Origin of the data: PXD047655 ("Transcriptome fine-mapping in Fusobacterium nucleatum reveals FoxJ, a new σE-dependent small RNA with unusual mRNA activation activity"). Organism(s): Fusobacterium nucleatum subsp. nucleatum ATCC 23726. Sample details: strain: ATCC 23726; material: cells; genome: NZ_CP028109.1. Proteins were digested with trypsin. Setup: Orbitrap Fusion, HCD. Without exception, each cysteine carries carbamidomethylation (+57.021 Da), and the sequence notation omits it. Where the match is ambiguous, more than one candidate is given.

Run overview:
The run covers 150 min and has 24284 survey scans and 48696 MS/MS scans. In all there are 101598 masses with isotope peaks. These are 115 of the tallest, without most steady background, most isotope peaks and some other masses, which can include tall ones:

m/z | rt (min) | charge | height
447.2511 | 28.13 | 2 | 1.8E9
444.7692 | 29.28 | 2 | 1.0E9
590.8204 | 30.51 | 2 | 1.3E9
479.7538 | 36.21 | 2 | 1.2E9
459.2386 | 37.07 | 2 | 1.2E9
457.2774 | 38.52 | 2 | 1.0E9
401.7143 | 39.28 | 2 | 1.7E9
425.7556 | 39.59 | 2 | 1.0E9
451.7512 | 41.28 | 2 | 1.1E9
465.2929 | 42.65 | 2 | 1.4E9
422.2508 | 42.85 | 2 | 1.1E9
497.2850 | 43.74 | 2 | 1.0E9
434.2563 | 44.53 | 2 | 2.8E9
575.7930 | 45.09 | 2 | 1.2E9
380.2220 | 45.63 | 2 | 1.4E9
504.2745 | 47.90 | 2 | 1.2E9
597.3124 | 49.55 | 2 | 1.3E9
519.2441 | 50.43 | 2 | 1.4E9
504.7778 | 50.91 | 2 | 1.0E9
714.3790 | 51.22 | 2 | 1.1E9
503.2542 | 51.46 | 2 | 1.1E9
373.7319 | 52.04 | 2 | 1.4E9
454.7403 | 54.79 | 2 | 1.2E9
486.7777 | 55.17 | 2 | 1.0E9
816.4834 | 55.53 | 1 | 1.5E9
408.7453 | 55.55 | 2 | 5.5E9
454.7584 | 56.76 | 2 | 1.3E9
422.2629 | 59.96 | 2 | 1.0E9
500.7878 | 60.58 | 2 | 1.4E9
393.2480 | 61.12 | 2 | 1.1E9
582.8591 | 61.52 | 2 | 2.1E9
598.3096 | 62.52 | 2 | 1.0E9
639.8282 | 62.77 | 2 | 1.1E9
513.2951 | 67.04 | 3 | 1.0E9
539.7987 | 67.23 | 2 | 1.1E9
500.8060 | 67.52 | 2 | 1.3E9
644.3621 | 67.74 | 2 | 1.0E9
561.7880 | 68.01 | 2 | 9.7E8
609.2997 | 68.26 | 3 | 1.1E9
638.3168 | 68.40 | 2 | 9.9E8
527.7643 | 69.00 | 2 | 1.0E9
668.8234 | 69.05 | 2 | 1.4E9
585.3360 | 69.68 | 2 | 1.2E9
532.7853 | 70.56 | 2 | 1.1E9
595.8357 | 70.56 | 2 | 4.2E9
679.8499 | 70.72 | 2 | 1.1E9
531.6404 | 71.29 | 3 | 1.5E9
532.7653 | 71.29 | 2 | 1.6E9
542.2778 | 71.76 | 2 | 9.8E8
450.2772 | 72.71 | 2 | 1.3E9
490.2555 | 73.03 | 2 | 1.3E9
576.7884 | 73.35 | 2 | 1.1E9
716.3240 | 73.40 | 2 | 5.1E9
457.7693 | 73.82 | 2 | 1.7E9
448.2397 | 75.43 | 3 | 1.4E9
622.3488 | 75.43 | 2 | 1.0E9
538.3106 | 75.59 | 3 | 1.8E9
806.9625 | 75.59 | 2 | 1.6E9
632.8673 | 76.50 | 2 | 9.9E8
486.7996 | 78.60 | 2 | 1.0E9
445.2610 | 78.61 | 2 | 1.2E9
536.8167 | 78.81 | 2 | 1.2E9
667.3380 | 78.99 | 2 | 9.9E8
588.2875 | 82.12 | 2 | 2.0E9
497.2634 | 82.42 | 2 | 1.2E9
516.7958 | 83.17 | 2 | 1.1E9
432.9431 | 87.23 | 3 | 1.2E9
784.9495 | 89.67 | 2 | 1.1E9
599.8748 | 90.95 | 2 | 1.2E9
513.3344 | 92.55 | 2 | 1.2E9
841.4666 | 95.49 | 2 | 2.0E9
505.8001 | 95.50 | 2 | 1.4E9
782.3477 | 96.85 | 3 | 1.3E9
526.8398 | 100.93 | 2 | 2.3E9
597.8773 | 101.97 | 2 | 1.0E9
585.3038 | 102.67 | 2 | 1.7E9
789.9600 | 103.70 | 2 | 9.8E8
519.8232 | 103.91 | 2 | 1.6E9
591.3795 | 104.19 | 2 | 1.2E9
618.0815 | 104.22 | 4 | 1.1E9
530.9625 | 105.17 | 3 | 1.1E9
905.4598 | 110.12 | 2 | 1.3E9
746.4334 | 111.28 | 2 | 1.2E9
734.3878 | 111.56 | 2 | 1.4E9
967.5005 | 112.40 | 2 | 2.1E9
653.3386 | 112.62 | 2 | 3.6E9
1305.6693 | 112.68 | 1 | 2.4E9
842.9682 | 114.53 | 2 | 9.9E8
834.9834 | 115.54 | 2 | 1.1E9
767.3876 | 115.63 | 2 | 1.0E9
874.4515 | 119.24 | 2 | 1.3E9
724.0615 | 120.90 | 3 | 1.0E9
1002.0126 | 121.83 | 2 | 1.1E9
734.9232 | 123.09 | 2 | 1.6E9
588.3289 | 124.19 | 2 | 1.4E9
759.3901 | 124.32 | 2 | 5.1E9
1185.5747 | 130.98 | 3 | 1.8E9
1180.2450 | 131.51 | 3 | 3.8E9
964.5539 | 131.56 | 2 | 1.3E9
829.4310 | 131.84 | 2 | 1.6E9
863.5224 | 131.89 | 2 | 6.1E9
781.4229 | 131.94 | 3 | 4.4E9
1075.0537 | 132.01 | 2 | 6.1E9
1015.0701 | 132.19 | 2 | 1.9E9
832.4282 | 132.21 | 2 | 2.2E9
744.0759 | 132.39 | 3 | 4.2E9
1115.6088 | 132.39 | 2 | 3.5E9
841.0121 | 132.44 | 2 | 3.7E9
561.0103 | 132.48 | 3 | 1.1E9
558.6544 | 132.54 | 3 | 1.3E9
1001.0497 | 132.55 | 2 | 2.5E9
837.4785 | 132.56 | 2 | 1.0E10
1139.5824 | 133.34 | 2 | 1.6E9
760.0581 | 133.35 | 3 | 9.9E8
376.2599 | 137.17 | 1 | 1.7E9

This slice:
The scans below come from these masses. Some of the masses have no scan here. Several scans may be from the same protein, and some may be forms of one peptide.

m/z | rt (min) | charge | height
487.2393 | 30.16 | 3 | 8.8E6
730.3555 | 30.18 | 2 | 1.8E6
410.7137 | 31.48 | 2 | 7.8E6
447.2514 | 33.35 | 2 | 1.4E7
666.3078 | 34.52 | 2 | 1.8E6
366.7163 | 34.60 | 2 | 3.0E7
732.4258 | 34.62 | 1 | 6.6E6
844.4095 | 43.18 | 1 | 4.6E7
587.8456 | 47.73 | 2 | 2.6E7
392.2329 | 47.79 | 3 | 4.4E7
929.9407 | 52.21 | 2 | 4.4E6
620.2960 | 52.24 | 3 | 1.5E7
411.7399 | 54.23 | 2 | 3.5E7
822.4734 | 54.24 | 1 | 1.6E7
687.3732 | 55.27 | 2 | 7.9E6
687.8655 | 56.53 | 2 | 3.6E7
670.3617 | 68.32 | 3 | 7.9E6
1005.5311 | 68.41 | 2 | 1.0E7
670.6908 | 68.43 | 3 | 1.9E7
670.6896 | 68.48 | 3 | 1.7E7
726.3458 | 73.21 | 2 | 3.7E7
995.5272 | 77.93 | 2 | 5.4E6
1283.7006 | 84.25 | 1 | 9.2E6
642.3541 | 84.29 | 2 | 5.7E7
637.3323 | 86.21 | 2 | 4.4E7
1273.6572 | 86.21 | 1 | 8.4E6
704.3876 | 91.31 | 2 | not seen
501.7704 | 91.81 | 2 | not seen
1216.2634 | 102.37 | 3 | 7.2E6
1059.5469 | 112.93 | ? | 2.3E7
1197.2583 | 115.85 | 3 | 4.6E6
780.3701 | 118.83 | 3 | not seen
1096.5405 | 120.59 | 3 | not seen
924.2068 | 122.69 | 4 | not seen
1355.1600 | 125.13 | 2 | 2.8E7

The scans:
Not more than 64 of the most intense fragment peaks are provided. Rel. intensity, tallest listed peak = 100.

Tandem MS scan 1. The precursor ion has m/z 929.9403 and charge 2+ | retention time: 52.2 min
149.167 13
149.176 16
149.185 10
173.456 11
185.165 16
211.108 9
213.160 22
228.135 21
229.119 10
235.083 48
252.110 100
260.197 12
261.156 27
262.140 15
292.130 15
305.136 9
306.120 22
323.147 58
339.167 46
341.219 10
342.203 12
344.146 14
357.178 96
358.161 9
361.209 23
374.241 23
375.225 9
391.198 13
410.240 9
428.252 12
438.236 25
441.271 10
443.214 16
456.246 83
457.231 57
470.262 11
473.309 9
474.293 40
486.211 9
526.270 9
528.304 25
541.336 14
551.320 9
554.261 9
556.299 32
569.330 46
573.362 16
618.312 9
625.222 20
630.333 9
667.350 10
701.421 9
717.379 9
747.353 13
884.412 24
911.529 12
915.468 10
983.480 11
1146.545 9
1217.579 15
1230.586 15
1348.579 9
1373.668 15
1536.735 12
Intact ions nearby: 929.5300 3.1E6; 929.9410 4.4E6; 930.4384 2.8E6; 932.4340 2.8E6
Ranked matches:
  NHAYGVAYVHENEDIK 99%
Source protein: Autotransporter domain-containing protein (C7Y58_04335, A0ABM6TPN3)
Peaks accounted for:
228.135	internal GVA
235.083	b2-NH3
252.110	b2
260.197	y2
292.130	internal AYG
305.136	b3-H2O
306.120	b3-NH3
323.147	b3
358.161	internal EDI
375.225	y3
391.198	internal AYGV
486.211	b4
618.312	y5
747.353	y6
884.412	y7
983.480	y8
1146.545	y9
1217.579	y10
1373.668	y12
1536.735	y13

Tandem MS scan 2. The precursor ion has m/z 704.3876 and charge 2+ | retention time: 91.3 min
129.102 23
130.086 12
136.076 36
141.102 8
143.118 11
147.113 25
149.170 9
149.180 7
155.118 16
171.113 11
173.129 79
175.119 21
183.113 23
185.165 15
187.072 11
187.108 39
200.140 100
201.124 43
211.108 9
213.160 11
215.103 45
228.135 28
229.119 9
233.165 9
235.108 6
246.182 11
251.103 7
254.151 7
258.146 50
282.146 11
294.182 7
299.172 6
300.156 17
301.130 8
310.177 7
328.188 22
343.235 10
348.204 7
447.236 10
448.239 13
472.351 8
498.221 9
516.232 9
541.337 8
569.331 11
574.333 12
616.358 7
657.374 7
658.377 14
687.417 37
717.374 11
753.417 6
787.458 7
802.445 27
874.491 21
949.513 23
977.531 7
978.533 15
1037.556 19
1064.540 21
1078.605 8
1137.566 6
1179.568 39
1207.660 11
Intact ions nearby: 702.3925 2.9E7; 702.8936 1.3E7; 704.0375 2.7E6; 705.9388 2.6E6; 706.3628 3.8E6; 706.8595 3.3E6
Ranked matches:
  SIGLYSEGELIVK 99%
Source protein: Autotransporter domain-containing protein (C7Y58_04335, A0ABM6TPN3)
Peaks accounted for:
129.102	y1-H2O
130.086	y1-NH3
136.076	Y immonium
147.113	y1
173.129	a2
183.113	b2-H2O
201.124	b2
246.182	y2
258.146	b3
282.146	internal GEL-H2O
300.156	internal GEL
472.351	y4
787.458	y7
874.491	y8
1037.556	y9
1207.660	y11

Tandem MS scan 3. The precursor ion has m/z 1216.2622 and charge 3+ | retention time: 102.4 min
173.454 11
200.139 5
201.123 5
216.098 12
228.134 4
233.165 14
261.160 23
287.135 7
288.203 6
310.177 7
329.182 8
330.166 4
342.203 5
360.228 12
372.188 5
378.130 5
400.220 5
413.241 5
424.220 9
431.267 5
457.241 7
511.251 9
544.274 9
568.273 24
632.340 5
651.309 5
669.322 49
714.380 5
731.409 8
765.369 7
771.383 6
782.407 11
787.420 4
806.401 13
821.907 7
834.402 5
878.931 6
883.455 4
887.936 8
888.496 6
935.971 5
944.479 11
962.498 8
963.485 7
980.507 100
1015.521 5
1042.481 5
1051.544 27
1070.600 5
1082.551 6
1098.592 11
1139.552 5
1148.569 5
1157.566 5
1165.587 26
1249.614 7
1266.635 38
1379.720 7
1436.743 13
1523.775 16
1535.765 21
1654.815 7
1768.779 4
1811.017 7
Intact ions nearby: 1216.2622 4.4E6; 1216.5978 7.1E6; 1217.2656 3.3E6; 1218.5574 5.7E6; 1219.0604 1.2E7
Ranked matches: no peptide assigned

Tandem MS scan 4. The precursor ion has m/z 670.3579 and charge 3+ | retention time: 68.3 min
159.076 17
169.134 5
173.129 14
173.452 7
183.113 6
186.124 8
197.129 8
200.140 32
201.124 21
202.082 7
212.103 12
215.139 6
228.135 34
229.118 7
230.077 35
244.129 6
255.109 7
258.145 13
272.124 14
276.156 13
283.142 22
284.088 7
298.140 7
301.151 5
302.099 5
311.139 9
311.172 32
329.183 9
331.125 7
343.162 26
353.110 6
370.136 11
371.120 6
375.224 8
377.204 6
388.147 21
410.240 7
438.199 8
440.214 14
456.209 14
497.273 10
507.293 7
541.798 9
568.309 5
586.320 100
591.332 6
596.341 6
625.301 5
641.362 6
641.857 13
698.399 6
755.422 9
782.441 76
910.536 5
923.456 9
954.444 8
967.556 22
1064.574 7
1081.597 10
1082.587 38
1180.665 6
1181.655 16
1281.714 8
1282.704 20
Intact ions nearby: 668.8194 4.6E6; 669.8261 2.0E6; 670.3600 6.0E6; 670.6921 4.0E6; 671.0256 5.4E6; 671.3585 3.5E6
Ranked matches:
  GTNDINITVNGKPVPNVEK 99%
Source protein: Autotransporter domain-containing protein (C7Y58_04335, A0ABM6TPN3)
Peaks accounted for:
159.076	b2
255.109	b3-H2O
258.145	y2-H2O
276.156	y2
311.172	internal VPN
329.183	internal NIT
331.125	internal TND
343.162	internal NDI
370.136	b4-H2O
371.120	b4-NH3
375.224	y3
388.147	b4
410.240	internal VPNV
440.214	internal PNVE
507.293	internal PVPNV
568.309	y5-H2O
586.320	y5
641.362	y12++
782.441	y7
910.536	y8
967.556	y9
1064.574	y10-NH3
1081.597	y10
1180.665	y11
1281.714	y12

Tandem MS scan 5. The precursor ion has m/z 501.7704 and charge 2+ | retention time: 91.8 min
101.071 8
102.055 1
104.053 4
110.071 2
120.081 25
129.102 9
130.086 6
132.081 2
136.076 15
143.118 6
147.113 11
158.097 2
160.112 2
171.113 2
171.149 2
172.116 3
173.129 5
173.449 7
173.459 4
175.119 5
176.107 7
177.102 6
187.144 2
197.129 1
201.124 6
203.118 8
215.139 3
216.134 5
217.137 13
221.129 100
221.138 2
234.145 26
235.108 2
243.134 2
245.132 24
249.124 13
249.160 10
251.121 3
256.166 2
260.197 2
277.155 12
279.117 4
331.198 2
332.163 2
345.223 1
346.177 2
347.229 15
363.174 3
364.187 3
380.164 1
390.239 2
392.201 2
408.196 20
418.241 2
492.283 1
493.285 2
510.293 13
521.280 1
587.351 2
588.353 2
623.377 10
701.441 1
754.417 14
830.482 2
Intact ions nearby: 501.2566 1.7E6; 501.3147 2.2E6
Ranked matches:
  TFMLYLSK 99%
Source protein: Autotransporter domain-containing protein (C7Y58_04335, A0ABM6TPN3)
Peaks accounted for:
104.053	M immonium
120.081	F immonium
129.102	y1-H2O
130.086	y1-NH3
136.076	Y immonium
147.113	y1
173.129	internal LS-CO
201.124	internal LS
216.134	y2-H2O
217.137	internal ML-CO
221.129	a2
234.145	y2
245.132	internal ML
249.124	b2
249.160	internal LY-CO
251.121	internal FM-CO
277.155	internal LY
279.117	internal FM
346.177	internal YLS-H2O
347.229	y3
364.187	internal YLS
380.164	b3
390.239	internal LYL
392.201	internal FML
408.196	internal MLY
492.283	y4-H2O
510.293	y4
521.280	internal MLYL
623.377	y5
754.417	y6

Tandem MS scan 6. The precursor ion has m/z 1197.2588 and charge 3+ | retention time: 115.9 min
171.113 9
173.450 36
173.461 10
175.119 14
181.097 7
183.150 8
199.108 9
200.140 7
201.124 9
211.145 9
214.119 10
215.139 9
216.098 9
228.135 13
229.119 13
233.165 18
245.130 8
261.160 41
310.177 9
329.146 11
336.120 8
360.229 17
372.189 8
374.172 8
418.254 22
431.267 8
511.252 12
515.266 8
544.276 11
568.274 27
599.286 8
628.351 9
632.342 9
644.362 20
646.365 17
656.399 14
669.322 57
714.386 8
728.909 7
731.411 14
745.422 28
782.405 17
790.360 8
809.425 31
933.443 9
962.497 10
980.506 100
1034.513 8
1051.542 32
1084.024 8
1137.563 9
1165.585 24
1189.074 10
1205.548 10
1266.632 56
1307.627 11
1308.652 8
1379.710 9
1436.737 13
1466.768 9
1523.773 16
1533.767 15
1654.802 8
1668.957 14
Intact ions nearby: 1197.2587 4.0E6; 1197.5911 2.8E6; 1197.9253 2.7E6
Ranked matches:
  LFVASNVGMNLSDTSATNLMSGITNAPTITGSNYK 99%
Source protein: Autotransporter domain-containing protein (C7Y58_04335, A0ABM6TPN3)
Peaks accounted for:
171.113	internal VA
181.097	internal PT-H2O
199.108	internal PT
200.140	internal NL-CO
201.124	internal LS
214.119	internal NV
215.139	internal IT
216.098	internal TN
228.135	internal NL
233.165	a2
261.160	b2
310.177	y2
360.229	b3
372.189	internal VASN
431.267	b4
511.252	y4
568.274	y5
632.342	b6
669.322	y6
714.386	b7-NH3
731.411	b7
782.405	y7
962.497	y9-H2O
980.506	y9
1034.513	y10-NH3
1051.542	y10
1165.585	y11
1266.632	y12
1379.710	y13
1436.737	y14
1523.773	y15
1654.802	y16

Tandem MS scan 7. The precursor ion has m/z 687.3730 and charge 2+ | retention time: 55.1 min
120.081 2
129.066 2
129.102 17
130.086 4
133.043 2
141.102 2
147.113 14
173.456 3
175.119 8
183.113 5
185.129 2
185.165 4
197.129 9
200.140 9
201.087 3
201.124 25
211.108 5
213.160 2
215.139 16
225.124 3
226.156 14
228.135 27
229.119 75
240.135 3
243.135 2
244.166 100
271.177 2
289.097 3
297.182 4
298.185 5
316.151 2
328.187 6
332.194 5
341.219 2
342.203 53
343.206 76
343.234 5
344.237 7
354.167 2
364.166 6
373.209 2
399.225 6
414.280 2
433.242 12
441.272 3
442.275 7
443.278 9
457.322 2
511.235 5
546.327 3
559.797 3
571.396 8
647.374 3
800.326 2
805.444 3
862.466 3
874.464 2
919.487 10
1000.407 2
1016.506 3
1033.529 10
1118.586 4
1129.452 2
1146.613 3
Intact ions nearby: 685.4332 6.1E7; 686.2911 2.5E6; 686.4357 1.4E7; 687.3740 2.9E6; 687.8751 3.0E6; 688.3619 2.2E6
Ranked matches:
  ININGGGTTITGQK 99%
Source protein: Autotransporter domain-containing protein (C7Y58_04335, A0ABM6TPN3)
Peaks accounted for:
129.102	y1-H2O
130.086	y1-NH3
147.113	y1
200.140	a2
211.108	b2-NH3
228.135	b2
332.194	y3
341.219	b3
433.242	y4
546.327	y5
647.374	y6
805.444	y8
862.466	y9
919.487	y10
1016.506	y11-NH3
1033.529	y11
1146.613	y12

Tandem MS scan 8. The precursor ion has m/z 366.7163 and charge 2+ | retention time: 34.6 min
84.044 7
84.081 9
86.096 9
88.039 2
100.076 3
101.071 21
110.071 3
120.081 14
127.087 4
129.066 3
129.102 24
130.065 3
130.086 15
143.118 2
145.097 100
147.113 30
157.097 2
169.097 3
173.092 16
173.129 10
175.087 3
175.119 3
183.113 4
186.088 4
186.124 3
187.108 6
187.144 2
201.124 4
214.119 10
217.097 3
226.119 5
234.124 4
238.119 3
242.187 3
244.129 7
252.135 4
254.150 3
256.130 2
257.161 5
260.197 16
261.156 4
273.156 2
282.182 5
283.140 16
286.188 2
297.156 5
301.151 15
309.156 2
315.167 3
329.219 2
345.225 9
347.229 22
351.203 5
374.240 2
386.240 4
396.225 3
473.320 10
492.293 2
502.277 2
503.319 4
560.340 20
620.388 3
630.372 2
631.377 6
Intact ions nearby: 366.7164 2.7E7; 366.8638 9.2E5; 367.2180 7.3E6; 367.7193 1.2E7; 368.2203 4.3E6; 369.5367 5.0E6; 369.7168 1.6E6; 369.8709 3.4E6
Ranked matches:
  TAGGVSLK 99%
Source protein: Autotransporter domain-containing protein (C7Y58_04335, A0ABM6TPN3)
Peaks accounted for:
84.081	K-NH3 immonium
86.096	L/I immonium
101.071	internal AG-CO
129.066	internal AG
129.102	y1-H2O
130.086	y1-NH3
145.097	a2
147.113	y1
157.097	internal GV
169.097	internal VS-H2O
173.092	b2
173.129	internal SL-CO
183.113	internal SL-H2O
186.088	internal AGG
187.108	internal VS
201.124	internal SL
214.119	internal GGV
226.119	internal GVS-H2O
242.187	y2-H2O
244.129	internal GVS
260.197	y2
301.151	internal GGVS
329.219	y3-H2O
347.229	y3
503.319	y5
560.340	y6
631.377	y7

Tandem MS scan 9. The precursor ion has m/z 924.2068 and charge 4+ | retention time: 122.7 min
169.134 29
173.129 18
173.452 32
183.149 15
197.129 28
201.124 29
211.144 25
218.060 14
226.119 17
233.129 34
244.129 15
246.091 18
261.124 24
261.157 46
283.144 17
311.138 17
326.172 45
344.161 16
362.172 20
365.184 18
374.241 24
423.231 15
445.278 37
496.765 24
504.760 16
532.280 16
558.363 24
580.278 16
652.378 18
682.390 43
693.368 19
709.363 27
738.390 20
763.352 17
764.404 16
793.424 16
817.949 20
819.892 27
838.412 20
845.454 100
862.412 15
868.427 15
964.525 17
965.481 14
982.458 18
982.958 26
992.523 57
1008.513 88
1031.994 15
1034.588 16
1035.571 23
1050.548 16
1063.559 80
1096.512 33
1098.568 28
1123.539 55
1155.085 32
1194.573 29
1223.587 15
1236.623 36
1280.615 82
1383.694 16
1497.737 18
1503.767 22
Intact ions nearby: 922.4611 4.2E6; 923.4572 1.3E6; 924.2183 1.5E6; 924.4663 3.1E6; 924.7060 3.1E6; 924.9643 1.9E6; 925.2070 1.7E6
Ranked matches:
  IPYTAFAGKEPMPVEVSDTYNFLDGLEQRYDK 90%
Source protein: Autotransporter domain-containing protein (C7Y58_04335, A0ABM6TPN3)
Peaks accounted for:
183.149	a2
211.144	b2
244.129	y2-H2O
326.172	internal PVE
344.161	internal PYT-H2O
362.172	internal PYT
504.760	y8++
580.278	internal PYTAF
693.368	b6
709.363	y5
764.404	b7
838.412	y6
982.458	y16++
982.958	y16++ 13C
1008.513	y8
1031.994	y17++
1096.512	y18++
1123.539	y9
1194.573	y20++
1236.623	y10
1383.694	y11
1497.737	y12

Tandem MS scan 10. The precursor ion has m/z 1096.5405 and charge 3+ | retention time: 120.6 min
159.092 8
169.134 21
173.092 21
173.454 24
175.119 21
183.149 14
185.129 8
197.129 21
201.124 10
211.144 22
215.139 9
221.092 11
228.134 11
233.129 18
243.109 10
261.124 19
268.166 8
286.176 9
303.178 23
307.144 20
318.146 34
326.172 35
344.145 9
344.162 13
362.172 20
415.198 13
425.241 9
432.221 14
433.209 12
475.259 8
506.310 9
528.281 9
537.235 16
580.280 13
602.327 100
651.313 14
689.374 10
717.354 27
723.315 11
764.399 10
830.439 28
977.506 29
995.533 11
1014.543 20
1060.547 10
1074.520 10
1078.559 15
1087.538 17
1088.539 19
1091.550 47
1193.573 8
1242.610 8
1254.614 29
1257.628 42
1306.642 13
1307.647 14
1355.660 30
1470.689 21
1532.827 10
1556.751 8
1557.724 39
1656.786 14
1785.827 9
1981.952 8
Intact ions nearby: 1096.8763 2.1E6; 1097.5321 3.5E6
Compared with scan 9, the neutral mass is about 406.20 Da lighter. Recurring here: scan 9's b2 and b7. Moved by the same mass: scan 9's y6 to 432.221 (y3 here), y8 to 602.327 (y5 here), y9 to 717.354 (y6 here), y10 to 830.439 (y7 here), y11 to 977.506 (y8 here).
Ranked matches:
  IPYTAFAGKEPMPVEVSDTYNFLDGLEQR 99%
Source protein: Autotransporter domain-containing protein (C7Y58_04335, A0ABM6TPN3)
Peaks accounted for:
169.134	internal PV-CO
173.092	internal TA
175.119	y1
183.149	a2
197.129	internal PV
211.144	b2
233.129	internal PY-CO
261.124	internal PY
303.178	y2
326.172	internal PVE
344.162	internal PYT-H2O
362.172	internal PYT
415.198	y3-NH3
425.241	internal PVEV
432.221	y3
433.209	internal PYTA
475.259	b4
528.281	b5-H2O
580.280	internal PYTAF
602.327	y5
651.313	internal PYTAFA
717.354	y6
764.399	b7
830.439	y7
977.506	y8
1060.547	b10-H2O
1074.520	y9-NH3
1078.559	b10
1091.550	y9
1254.614	y10
1306.642	b12
1307.647	b12 13C
1355.660	y11
1470.689	y12
1557.724	y13
1656.786	y14
1785.827	y15
1981.952	y17

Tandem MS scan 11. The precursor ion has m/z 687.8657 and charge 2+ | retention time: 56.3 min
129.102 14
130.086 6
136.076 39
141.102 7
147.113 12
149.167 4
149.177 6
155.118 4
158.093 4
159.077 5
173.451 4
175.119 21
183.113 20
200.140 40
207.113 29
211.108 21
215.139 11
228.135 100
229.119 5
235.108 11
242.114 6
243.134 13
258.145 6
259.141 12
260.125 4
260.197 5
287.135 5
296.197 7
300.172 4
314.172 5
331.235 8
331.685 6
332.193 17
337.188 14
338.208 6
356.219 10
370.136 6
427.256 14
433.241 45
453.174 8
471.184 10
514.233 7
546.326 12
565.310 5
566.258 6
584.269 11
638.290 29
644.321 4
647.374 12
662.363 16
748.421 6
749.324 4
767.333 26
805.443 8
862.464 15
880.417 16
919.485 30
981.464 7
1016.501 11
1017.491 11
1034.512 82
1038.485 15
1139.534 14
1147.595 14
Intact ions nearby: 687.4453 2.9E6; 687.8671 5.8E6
Relative to scan 7, this peptide measures about 0.99 Da heavier. The peaks in common include scan 7's y1, y3, y4, y5, y6, y8, y9 and y10. Shifted by that mass: scan 7's y11 to 1034.512, y12 to 1147.595.
Ranked matches:
  ININ(deam)GGGTTITGQK 99%
Source protein: Autotransporter domain-containing protein (C7Y58_04335, A0ABM6TPN3)
Peaks accounted for:
129.102	y1-H2O
130.086	y1-NH3
147.113	y1
159.077	internal GT
200.140	a2
211.108	b2-NH3
215.139	internal TI
228.135	b2
229.119	internal IN(deam)
242.114	internal GTT-H2O
258.145	y2-NH3
260.125	internal GTT
287.135	internal TGQ
332.193	y3
433.241	y4
546.326	y5
647.374	y6
748.421	y7
805.443	y8
862.464	y9
919.485	y10
1016.501	y11-H2O
1017.491	y11-NH3
1034.512	y11
1147.595	y12

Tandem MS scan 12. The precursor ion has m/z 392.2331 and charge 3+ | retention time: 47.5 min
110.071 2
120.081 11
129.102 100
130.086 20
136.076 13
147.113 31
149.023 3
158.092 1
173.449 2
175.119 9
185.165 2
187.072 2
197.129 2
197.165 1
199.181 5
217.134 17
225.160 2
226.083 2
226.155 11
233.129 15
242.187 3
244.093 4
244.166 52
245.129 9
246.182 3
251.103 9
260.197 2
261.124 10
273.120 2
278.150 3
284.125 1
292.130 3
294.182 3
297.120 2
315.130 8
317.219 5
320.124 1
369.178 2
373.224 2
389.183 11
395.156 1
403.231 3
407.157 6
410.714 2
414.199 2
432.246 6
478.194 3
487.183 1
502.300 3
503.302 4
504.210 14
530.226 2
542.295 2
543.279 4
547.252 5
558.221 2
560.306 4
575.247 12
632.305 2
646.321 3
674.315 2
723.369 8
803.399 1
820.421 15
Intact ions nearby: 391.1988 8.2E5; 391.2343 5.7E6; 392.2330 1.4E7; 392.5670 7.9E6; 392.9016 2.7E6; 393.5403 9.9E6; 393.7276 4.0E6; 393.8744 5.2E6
Ranked matches:
  ILKPYQDAVK 99%
Source protein: Autotransporter domain-containing protein (C7Y58_04335, A0ABM6TPN3)
Peaks accounted for:
129.102	y1-H2O
130.086	y1-NH3
136.076	Y immonium
147.113	y1
199.181	a2
246.182	y2
315.130	internal QDA
317.219	y3
389.183	internal PYQ
407.157	internal YQD
410.714	y7++
414.199	internal QDAV
432.246	y4
478.194	internal YQDA
502.300	internal LKPY
504.210	internal PYQD
542.295	y5-H2O
543.279	y5-NH3
560.306	y5
575.247	internal PYQDA
674.315	internal PYQDAV
723.369	y6
803.399	y7-NH3
820.421	y7

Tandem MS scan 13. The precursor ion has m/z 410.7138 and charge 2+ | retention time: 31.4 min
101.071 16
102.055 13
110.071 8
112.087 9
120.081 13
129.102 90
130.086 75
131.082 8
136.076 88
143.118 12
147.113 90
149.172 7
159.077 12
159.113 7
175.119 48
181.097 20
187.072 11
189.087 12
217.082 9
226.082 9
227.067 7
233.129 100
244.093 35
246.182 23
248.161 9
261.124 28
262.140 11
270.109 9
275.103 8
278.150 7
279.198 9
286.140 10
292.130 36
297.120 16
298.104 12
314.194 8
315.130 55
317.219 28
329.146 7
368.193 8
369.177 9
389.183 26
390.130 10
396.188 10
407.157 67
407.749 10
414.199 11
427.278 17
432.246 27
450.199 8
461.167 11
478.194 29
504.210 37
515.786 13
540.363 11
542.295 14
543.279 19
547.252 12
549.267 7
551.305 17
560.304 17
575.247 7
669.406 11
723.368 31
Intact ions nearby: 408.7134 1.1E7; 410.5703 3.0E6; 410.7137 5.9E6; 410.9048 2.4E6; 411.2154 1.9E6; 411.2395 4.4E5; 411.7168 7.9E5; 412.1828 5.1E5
Against scan 12, this peptide measures about 354.26 Da lighter. Recurring here: scan 12's y1, y2, y3, y4, y5 and y6.
Ranked matches:
  PYQDAVK 99%
Source protein: Autotransporter domain-containing protein (C7Y58_04335, A0ABM6TPN3)
Peaks accounted for:
101.071	Q immonium
129.102	y1-H2O
130.086	y1-NH3
136.076	Y immonium
147.113	y1
159.077	internal DA-CO
187.072	internal DA
233.129	a2
244.093	internal QD
246.182	y2
261.124	b2
286.140	internal DAV
292.130	internal YQ
315.130	internal QDA
317.219	y3
389.183	b3
407.157	internal YQD
414.199	internal QDAV
432.246	y4
478.194	internal YQDA
504.210	b4
542.295	y5-H2O
543.279	y5-NH3
547.252	a5
560.304	y5
575.247	b5
723.368	y6

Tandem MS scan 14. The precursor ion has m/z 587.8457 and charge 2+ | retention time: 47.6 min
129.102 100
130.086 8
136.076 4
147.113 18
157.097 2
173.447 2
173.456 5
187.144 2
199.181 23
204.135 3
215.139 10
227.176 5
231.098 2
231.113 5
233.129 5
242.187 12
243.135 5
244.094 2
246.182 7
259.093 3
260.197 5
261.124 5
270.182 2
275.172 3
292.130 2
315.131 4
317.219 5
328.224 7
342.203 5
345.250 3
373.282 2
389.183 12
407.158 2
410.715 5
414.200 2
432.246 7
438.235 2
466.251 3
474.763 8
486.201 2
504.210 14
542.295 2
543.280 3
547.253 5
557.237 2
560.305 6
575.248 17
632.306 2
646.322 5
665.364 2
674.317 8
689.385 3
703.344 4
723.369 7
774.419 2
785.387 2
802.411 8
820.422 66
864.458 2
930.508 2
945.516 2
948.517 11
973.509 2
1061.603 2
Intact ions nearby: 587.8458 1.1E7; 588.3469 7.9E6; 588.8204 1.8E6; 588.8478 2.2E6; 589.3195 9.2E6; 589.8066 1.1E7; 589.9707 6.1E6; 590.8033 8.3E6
The same neutral mass as scan 12, at another charge and at about the same time. Recurring here: scan 12's y1, y2, y3, y4, y5, y6, y7 and y7++.
Ranked matches:
  ILKPYQDAVK 99%
Source protein: Autotransporter domain-containing protein (C7Y58_04335, A0ABM6TPN3)
Peaks accounted for:
129.102	y1-H2O
130.086	y1-NH3
136.076	Y immonium
147.113	y1
199.181	a2
227.176	b2
233.129	internal PY-CO
242.187	internal LK
244.094	internal QD
246.182	y2
261.124	internal PY
292.130	internal YQ
315.131	internal QDA
317.219	y3
389.183	internal PYQ
407.158	internal YQD
410.715	y7++
414.200	internal QDAV
432.246	y4
466.251	y8-NH3++
474.763	y8++
504.210	internal PYQD
542.295	y5-H2O
543.280	y5-NH3
560.305	y5
575.248	internal PYQDA
674.317	internal PYQDAV
723.369	y6
802.411	y7-H2O
820.422	y7
930.508	y8-H2O
948.517	y8
1061.603	y9

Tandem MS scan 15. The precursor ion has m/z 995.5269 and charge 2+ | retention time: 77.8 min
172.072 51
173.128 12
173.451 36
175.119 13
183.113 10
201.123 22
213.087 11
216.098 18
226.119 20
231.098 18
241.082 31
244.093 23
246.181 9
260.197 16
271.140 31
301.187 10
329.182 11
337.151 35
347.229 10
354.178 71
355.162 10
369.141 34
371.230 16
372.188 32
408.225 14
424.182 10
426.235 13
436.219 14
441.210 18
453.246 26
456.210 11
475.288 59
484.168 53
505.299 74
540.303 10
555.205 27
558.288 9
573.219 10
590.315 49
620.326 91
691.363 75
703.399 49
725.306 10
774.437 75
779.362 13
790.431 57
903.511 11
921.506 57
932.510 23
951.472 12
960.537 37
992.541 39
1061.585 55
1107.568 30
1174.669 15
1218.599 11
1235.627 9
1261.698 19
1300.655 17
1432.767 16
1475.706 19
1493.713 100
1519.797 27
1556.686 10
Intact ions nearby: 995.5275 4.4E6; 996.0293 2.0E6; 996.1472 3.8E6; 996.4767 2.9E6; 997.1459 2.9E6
Ranked matches:
  GNVTVSGNSITGIVAN(deam)GTTVK 99%
Source protein: Autotransporter domain-containing protein (C7Y58_04335, A0ABM6TPN3)
Peaks accounted for:
172.072	b2
244.093	internal AN(deam)G
246.181	y2
271.140	b3
347.229	y3
354.178	b4-H2O
355.162	b4-NH3
371.230	internal TGIV
372.188	b4
453.246	b5-H2O
505.299	y5
558.288	b6
620.326	y6
691.363	y7
790.431	y8
903.511	y9
960.537	y10
1061.585	y11
1174.669	y12
1261.698	y13
1432.767	y15
1519.797	y16

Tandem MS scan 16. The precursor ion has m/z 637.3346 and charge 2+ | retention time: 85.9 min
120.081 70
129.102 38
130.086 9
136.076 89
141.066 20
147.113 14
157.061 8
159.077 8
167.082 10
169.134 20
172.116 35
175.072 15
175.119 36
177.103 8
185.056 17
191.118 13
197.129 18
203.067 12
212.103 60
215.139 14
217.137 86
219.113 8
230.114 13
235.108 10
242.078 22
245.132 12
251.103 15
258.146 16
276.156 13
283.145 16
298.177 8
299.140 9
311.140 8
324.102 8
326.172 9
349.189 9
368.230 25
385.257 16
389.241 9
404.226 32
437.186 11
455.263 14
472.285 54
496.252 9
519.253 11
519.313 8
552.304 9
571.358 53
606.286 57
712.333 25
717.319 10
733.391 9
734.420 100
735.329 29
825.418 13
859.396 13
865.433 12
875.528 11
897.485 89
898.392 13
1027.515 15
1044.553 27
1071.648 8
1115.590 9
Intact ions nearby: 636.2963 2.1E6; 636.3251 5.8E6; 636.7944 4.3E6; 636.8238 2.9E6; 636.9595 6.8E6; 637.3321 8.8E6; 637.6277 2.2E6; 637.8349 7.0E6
Ranked matches:
  GTAFYYVSPIR 99%
Source protein: Autotransporter domain-containing protein (C7Y58_04335, A0ABM6TPN3)
Peaks accounted for:
120.081	F immonium
136.076	Y immonium
141.066	b2-H2O
159.077	b2
175.119	y1
191.118	internal AF-CO
212.103	b3-H2O
219.113	internal AF
230.114	b3
283.145	internal FY-CO
298.177	internal SPI
311.140	internal FY
368.230	y3-NH3
385.257	y3
455.263	y4-NH3
472.285	y4
571.358	y5
734.420	y6
897.485	y7
1044.553	y8
1115.590	y9

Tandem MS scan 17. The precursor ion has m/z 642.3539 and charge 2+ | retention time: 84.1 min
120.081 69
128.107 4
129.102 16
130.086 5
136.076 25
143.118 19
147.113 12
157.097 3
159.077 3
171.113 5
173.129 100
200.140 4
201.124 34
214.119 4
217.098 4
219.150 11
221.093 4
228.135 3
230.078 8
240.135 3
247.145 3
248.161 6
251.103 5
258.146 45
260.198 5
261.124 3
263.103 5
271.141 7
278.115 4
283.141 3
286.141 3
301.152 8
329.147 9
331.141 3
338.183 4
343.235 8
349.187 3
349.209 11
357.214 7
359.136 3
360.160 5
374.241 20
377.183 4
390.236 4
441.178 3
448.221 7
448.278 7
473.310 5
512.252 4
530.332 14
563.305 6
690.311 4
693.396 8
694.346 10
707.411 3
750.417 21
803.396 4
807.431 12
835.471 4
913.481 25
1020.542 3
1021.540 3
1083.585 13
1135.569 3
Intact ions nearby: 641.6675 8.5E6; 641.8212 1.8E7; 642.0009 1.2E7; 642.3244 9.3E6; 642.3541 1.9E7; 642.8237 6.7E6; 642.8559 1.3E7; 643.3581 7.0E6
Ranked matches:
  TVGIYGYGVNLK 99%
Source protein: Autotransporter domain-containing protein (C7Y58_04335, A0ABM6TPN3)
Peaks accounted for:
129.102	y1-H2O
130.086	y1-NH3
136.076	Y immonium
143.118	internal GI-CO
147.113	y1
157.097	internal VG
171.113	internal GI
173.129	a2
200.140	internal NL-CO
201.124	b2
214.119	internal VN
221.093	internal YG
228.135	internal NL
240.135	b3-H2O
258.146	b3
260.198	y2
271.141	internal GVN
278.115	internal GYG
357.214	y3-NH3
374.241	y3
377.183	internal GYGV
441.178	internal YGYG
473.310	y4
530.332	y5
693.396	y6
750.417	y7
913.481	y8
1083.585	y10

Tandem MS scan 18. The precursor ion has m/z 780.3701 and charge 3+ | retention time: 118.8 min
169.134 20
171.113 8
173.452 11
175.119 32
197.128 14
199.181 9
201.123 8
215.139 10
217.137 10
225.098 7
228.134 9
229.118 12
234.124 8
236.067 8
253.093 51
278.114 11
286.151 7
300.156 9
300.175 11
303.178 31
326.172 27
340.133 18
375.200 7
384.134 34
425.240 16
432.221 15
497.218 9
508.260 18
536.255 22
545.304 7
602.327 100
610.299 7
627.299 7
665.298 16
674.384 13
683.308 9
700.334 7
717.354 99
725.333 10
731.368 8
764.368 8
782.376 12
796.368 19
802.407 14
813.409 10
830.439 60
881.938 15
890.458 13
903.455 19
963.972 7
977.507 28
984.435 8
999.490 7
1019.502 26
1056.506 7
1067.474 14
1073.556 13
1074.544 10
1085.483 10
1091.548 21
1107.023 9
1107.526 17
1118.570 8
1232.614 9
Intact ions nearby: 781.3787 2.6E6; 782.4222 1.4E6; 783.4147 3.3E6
Against scan 10, the neutral mass is about 948.51 Da lighter. The peaks in common include scan 10's y1, y2, y3, y5, y6, y7, y8 and y9.
Ranked matches:
  EPMPVEVSDTYNFLDGLEQR 99%
Source protein: Autotransporter domain-containing protein (C7Y58_04335, A0ABM6TPN3)
Peaks accounted for:
169.134	internal PV-CO
171.113	internal GL
175.119	y1
197.128	internal PV
201.123	internal VE-CO
229.118	internal VE
278.114	internal YN
286.151	y2-NH3
300.156	internal GLE
303.178	y2
326.172	internal PVE
340.133	b3-H2O
375.200	internal NFL
425.240	internal PVEV
432.221	y3
536.255	b5-H2O
545.304	y4
602.327	y5
627.299	internal PVEVSD
665.298	b6-H2O
683.308	b6
717.354	y6
764.368	b7-H2O
782.376	b7
813.409	y7-NH3
830.439	y7
977.507	y8
984.435	b9
1067.474	b10-H2O
1085.483	b10
1091.548	y9

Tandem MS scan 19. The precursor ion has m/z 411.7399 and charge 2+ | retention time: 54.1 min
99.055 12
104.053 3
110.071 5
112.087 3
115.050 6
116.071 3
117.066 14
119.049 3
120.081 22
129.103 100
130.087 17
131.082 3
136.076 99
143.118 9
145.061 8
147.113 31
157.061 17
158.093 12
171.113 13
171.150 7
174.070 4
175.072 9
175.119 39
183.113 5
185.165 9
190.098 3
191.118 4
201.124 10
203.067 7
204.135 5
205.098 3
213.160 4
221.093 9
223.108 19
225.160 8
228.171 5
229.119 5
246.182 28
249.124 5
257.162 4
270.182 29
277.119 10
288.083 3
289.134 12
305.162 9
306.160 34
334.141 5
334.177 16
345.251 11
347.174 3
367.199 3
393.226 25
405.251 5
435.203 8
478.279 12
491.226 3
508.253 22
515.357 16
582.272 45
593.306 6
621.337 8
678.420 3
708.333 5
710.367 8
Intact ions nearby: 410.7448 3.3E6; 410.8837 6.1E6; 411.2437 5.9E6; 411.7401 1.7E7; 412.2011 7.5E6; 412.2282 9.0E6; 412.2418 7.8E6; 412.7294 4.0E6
Ranked matches:
  GSYGIVVK 98%
Source protein: Autotransporter domain-containing protein (C7Y58_04335, A0ABM6TPN3)
Peaks accounted for:
117.066	a2
129.103	y1-H2O
130.087	y1-NH3
136.076	Y immonium
145.061	b2
147.113	y1
228.171	y2-H2O
246.182	y2
270.182	internal GIV
334.177	internal YGI
345.251	y3
515.357	y5
678.420	y6

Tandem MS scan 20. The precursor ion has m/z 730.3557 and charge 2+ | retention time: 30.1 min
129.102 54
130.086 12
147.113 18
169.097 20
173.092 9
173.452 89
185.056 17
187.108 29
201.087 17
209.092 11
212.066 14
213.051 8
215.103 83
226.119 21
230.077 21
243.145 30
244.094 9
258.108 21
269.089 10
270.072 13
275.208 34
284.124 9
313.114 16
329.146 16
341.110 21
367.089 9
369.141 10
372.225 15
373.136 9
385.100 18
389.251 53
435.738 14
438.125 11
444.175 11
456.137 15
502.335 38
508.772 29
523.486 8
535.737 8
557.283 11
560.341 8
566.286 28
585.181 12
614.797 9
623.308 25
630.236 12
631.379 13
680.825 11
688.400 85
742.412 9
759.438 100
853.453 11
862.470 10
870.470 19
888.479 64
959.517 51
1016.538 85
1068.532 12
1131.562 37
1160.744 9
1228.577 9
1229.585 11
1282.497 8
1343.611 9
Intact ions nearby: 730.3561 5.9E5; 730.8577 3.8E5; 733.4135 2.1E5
Ranked matches:
  VDNN(deam)GAEAGEINKK 99%
Source protein: Autotransporter domain-containing protein (C7Y58_04335, A0ABM6TPN3)
Peaks accounted for:
129.102	y1-H2O
130.086	y1-NH3
147.113	y1
173.092	internal AE-CO
187.108	a2
201.087	internal AE
215.103	b2
230.077	internal DN
243.145	internal NK
244.094	internal N(deam)GA
258.108	internal GAE
275.208	y2
329.146	b3
372.225	y3-NH3
373.136	internal N(deam)GAE
389.251	y3
435.738	y8-H2O++
444.175	b4
502.335	y4
508.772	y10++
557.283	y11-H2O++
566.286	y11++
614.797	y12-NH3++
623.308	y12++
631.379	y5
680.825	y13++
688.400	y6
742.412	y7-NH3
759.438	y7
870.470	y8-H2O
888.479	y8
959.517	y9
1016.538	y10
1131.562	y11
1228.577	y12-NH3
1229.585	y12-NH3 13C
1343.611	y13-NH3

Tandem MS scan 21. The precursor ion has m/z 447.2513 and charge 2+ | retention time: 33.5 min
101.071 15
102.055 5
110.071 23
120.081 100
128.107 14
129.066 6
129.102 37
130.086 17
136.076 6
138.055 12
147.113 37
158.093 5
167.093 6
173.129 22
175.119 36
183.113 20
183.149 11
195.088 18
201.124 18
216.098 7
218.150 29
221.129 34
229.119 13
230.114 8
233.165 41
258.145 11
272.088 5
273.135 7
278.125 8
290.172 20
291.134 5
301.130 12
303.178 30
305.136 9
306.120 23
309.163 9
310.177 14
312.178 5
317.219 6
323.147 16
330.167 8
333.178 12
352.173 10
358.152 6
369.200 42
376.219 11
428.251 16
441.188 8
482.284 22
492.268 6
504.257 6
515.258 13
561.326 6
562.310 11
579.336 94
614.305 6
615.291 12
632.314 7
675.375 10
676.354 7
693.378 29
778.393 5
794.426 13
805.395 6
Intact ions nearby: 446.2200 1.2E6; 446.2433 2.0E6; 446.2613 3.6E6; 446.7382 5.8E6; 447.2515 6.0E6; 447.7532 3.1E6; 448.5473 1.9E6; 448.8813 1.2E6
Ranked matches:
  VTNPIGHR 99%
Source protein: Autotransporter domain-containing protein (C7Y58_04335, A0ABM6TPN3)
Peaks accounted for:
110.071	H immonium
158.093	y1-NH3
173.129	a2
175.119	y1
183.113	b2-H2O
201.124	b2
290.172	y5++
312.178	y2
352.173	y3-NH3
369.200	y3
482.284	y4
562.310	y5-NH3
579.336	y5
676.354	y6-NH3
693.378	y6
794.426	y7

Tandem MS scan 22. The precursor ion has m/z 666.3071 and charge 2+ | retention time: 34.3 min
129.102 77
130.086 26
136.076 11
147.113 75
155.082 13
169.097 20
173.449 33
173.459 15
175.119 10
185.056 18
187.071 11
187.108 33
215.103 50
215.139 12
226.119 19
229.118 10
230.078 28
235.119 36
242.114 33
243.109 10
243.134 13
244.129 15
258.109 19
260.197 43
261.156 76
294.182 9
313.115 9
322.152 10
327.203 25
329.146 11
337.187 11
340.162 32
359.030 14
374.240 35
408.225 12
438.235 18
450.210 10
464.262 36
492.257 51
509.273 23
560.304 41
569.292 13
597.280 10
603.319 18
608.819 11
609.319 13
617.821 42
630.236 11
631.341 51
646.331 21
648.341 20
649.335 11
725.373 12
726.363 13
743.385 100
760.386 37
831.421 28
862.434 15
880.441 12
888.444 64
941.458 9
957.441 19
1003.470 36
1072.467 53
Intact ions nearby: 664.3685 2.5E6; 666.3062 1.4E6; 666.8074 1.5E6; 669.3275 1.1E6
Compared with scan 20, the neutral mass is about 128.10 Da lighter. Recurring here: that scan's b2, b3 and y1. Moved by the same mass: scan 20's y3 to 261.156 (y2 here), y4 to 374.240 (y3 here), y6 to 560.304 (y5 here), y7 to 631.341 (y6 here), y8 to 760.386 (y7 here).
Ranked matches:
  VDNN(deam)GAEAGEINK 99%
Source protein: Autotransporter domain-containing protein (C7Y58_04335, A0ABM6TPN3)
Peaks accounted for:
129.102	y1-H2O
130.086	y1-NH3
147.113	y1
187.108	a2
215.103	b2
244.129	y2-NH3
258.109	internal GAE
261.156	y2
329.146	b3
374.240	y3
560.304	y5
631.341	y6
760.386	y7
831.421	y8
888.444	y9
1003.470	y10

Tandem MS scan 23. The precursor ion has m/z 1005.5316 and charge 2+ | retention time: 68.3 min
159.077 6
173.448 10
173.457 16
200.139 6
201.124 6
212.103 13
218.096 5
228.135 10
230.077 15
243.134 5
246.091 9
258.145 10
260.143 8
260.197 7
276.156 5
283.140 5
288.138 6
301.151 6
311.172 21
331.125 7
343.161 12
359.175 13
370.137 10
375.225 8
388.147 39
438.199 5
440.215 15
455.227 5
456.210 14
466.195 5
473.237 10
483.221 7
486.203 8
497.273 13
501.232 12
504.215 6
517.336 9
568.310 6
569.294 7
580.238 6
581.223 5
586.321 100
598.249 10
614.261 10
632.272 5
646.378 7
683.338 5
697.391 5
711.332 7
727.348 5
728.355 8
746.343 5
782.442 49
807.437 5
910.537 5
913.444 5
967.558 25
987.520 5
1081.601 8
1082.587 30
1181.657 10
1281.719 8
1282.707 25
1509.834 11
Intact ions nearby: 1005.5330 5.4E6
Relative to scan 4, this peptide measures about 1.00 Da heavier. Shared peaks include that scan's b2, b4, y2, y3, y5, y7, y8 and y9. Moved by the same mass: that scan's y10 to 1082.587, y11 to 1181.657, y12 to 1282.707.
Ranked matches:
  GTNDINITVN(deam)GKPVPNVEK 99%
Source protein: Autotransporter domain-containing protein (C7Y58_04335, A0ABM6TPN3)
Peaks accounted for:
159.077	b2
200.139	internal IN-CO
201.124	internal TV
212.103	internal PN
228.135	internal IN
230.077	internal ND
258.145	y2-H2O
276.156	y2
301.151	internal N(deam)GK
311.172	internal VPN
331.125	internal TND
343.161	internal NDI
370.137	b4-H2O
375.225	y3
388.147	b4
440.215	internal PNVE
473.237	a5
483.221	b5-H2O
501.232	b5
568.310	y5-H2O
569.294	y5-NH3
586.321	y5
598.249	b6-NH3
711.332	b7-NH3
728.355	b7
782.442	y7
910.537	y8
967.558	y9
1082.587	y10
1181.657	y11
1282.707	y12
1509.834	y14

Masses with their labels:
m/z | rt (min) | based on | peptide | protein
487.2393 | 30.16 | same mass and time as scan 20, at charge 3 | VDNN(deam)GAEAGEINKK | Autotransporter domain-containing protein (A0ABM6TPN3)
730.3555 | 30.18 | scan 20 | VDNN(deam)GAEAGEINKK | Autotransporter domain-containing protein (A0ABM6TPN3)
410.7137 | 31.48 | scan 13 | PYQDAVK | Autotransporter domain-containing protein (A0ABM6TPN3)
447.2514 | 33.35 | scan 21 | VTNPIGHR | Autotransporter domain-containing protein (A0ABM6TPN3)
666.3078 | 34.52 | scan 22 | VDNN(deam)GAEAGEINK | Autotransporter domain-containing protein (A0ABM6TPN3)
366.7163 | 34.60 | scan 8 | TAGGVSLK | Autotransporter domain-containing protein (A0ABM6TPN3)
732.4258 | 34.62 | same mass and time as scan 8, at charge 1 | TAGGVSLK | Autotransporter domain-containing protein (A0ABM6TPN3)
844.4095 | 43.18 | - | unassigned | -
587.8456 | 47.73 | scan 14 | ILKPYQDAVK | Autotransporter domain-containing protein (A0ABM6TPN3)
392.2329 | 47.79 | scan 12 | ILKPYQDAVK | Autotransporter domain-containing protein (A0ABM6TPN3)
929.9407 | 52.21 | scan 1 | NHAYGVAYVHENEDIK | Autotransporter domain-containing protein (A0ABM6TPN3)
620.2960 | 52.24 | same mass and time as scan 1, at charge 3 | NHAYGVAYVHENEDIK | Autotransporter domain-containing protein (A0ABM6TPN3)
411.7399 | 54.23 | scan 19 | GSYGIVVK | Autotransporter domain-containing protein (A0ABM6TPN3)
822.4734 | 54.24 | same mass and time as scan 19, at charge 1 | GSYGIVVK | Autotransporter domain-containing protein (A0ABM6TPN3)
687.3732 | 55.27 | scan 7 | ININGGGTTITGQK | Autotransporter domain-containing protein (A0ABM6TPN3)
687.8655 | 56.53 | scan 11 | ININ(deam)GGGTTITGQK | Autotransporter domain-containing protein (A0ABM6TPN3)
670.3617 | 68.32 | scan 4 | GTNDINITVNGKPVPNVEK | Autotransporter domain-containing protein (A0ABM6TPN3)
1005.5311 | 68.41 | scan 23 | GTNDINITVN(deam)GKPVPNVEK | Autotransporter domain-containing protein (A0ABM6TPN3)
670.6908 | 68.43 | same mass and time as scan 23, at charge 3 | GTNDINITVN(deam)GKPVPNVEK | Autotransporter domain-containing protein (A0ABM6TPN3)
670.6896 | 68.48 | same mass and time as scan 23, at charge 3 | GTNDINITVN(deam)GKPVPNVEK | Autotransporter domain-containing protein (A0ABM6TPN3)
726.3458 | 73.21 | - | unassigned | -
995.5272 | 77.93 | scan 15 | GNVTVSGNSITGIVAN(deam)GTTVK | Autotransporter domain-containing protein (A0ABM6TPN3)
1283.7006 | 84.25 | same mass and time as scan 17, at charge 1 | TVGIYGYGVNLK | Autotransporter domain-containing protein (A0ABM6TPN3)
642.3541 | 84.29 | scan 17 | TVGIYGYGVNLK | Autotransporter domain-containing protein (A0ABM6TPN3)
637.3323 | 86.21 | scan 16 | GTAFYYVSPIR | Autotransporter domain-containing protein (A0ABM6TPN3)
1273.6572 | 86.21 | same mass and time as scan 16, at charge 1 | GTAFYYVSPIR | Autotransporter domain-containing protein (A0ABM6TPN3)
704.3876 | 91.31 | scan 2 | SIGLYSEGELIVK | Autotransporter domain-containing protein (A0ABM6TPN3)
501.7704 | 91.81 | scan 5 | TFMLYLSK | Autotransporter domain-containing protein (A0ABM6TPN3)
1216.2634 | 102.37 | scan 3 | unassigned | -
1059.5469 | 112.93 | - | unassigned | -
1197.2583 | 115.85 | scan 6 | LFVASNVGMNLSDTSATNLMSGITNAPTITGSNYK | Autotransporter domain-containing protein (A0ABM6TPN3)
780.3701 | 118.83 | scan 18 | EPMPVEVSDTYNFLDGLEQR | Autotransporter domain-containing protein (A0ABM6TPN3)
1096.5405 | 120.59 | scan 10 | IPYTAFAGKEPMPVEVSDTYNFLDGLEQR | Autotransporter domain-containing protein (A0ABM6TPN3)
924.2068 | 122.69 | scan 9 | IPYTAFAGKEPMPVEVSDTYNFLDGLEQRYDK | Autotransporter domain-containing protein (A0ABM6TPN3)
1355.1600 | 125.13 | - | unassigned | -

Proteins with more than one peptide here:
- Scans 1, 2, 4, 5, 6, 7, 8, 9, 10, 11, 12, 13, 14, 15, 16, 17, 18, 19, 20, 21, 22 and 23: 19 peptides of Autotransporter domain-containing protein (C7Y58_04335, A0ABM6TPN3). These scans cover residues 762-782, 791-812, 834-846, 866-879, 911-921, 958-1000, 1256-1267, 1590-1597, 1601-1627, 1682-1691, 1727-1758 and 1851-1866 of its 2105 residues.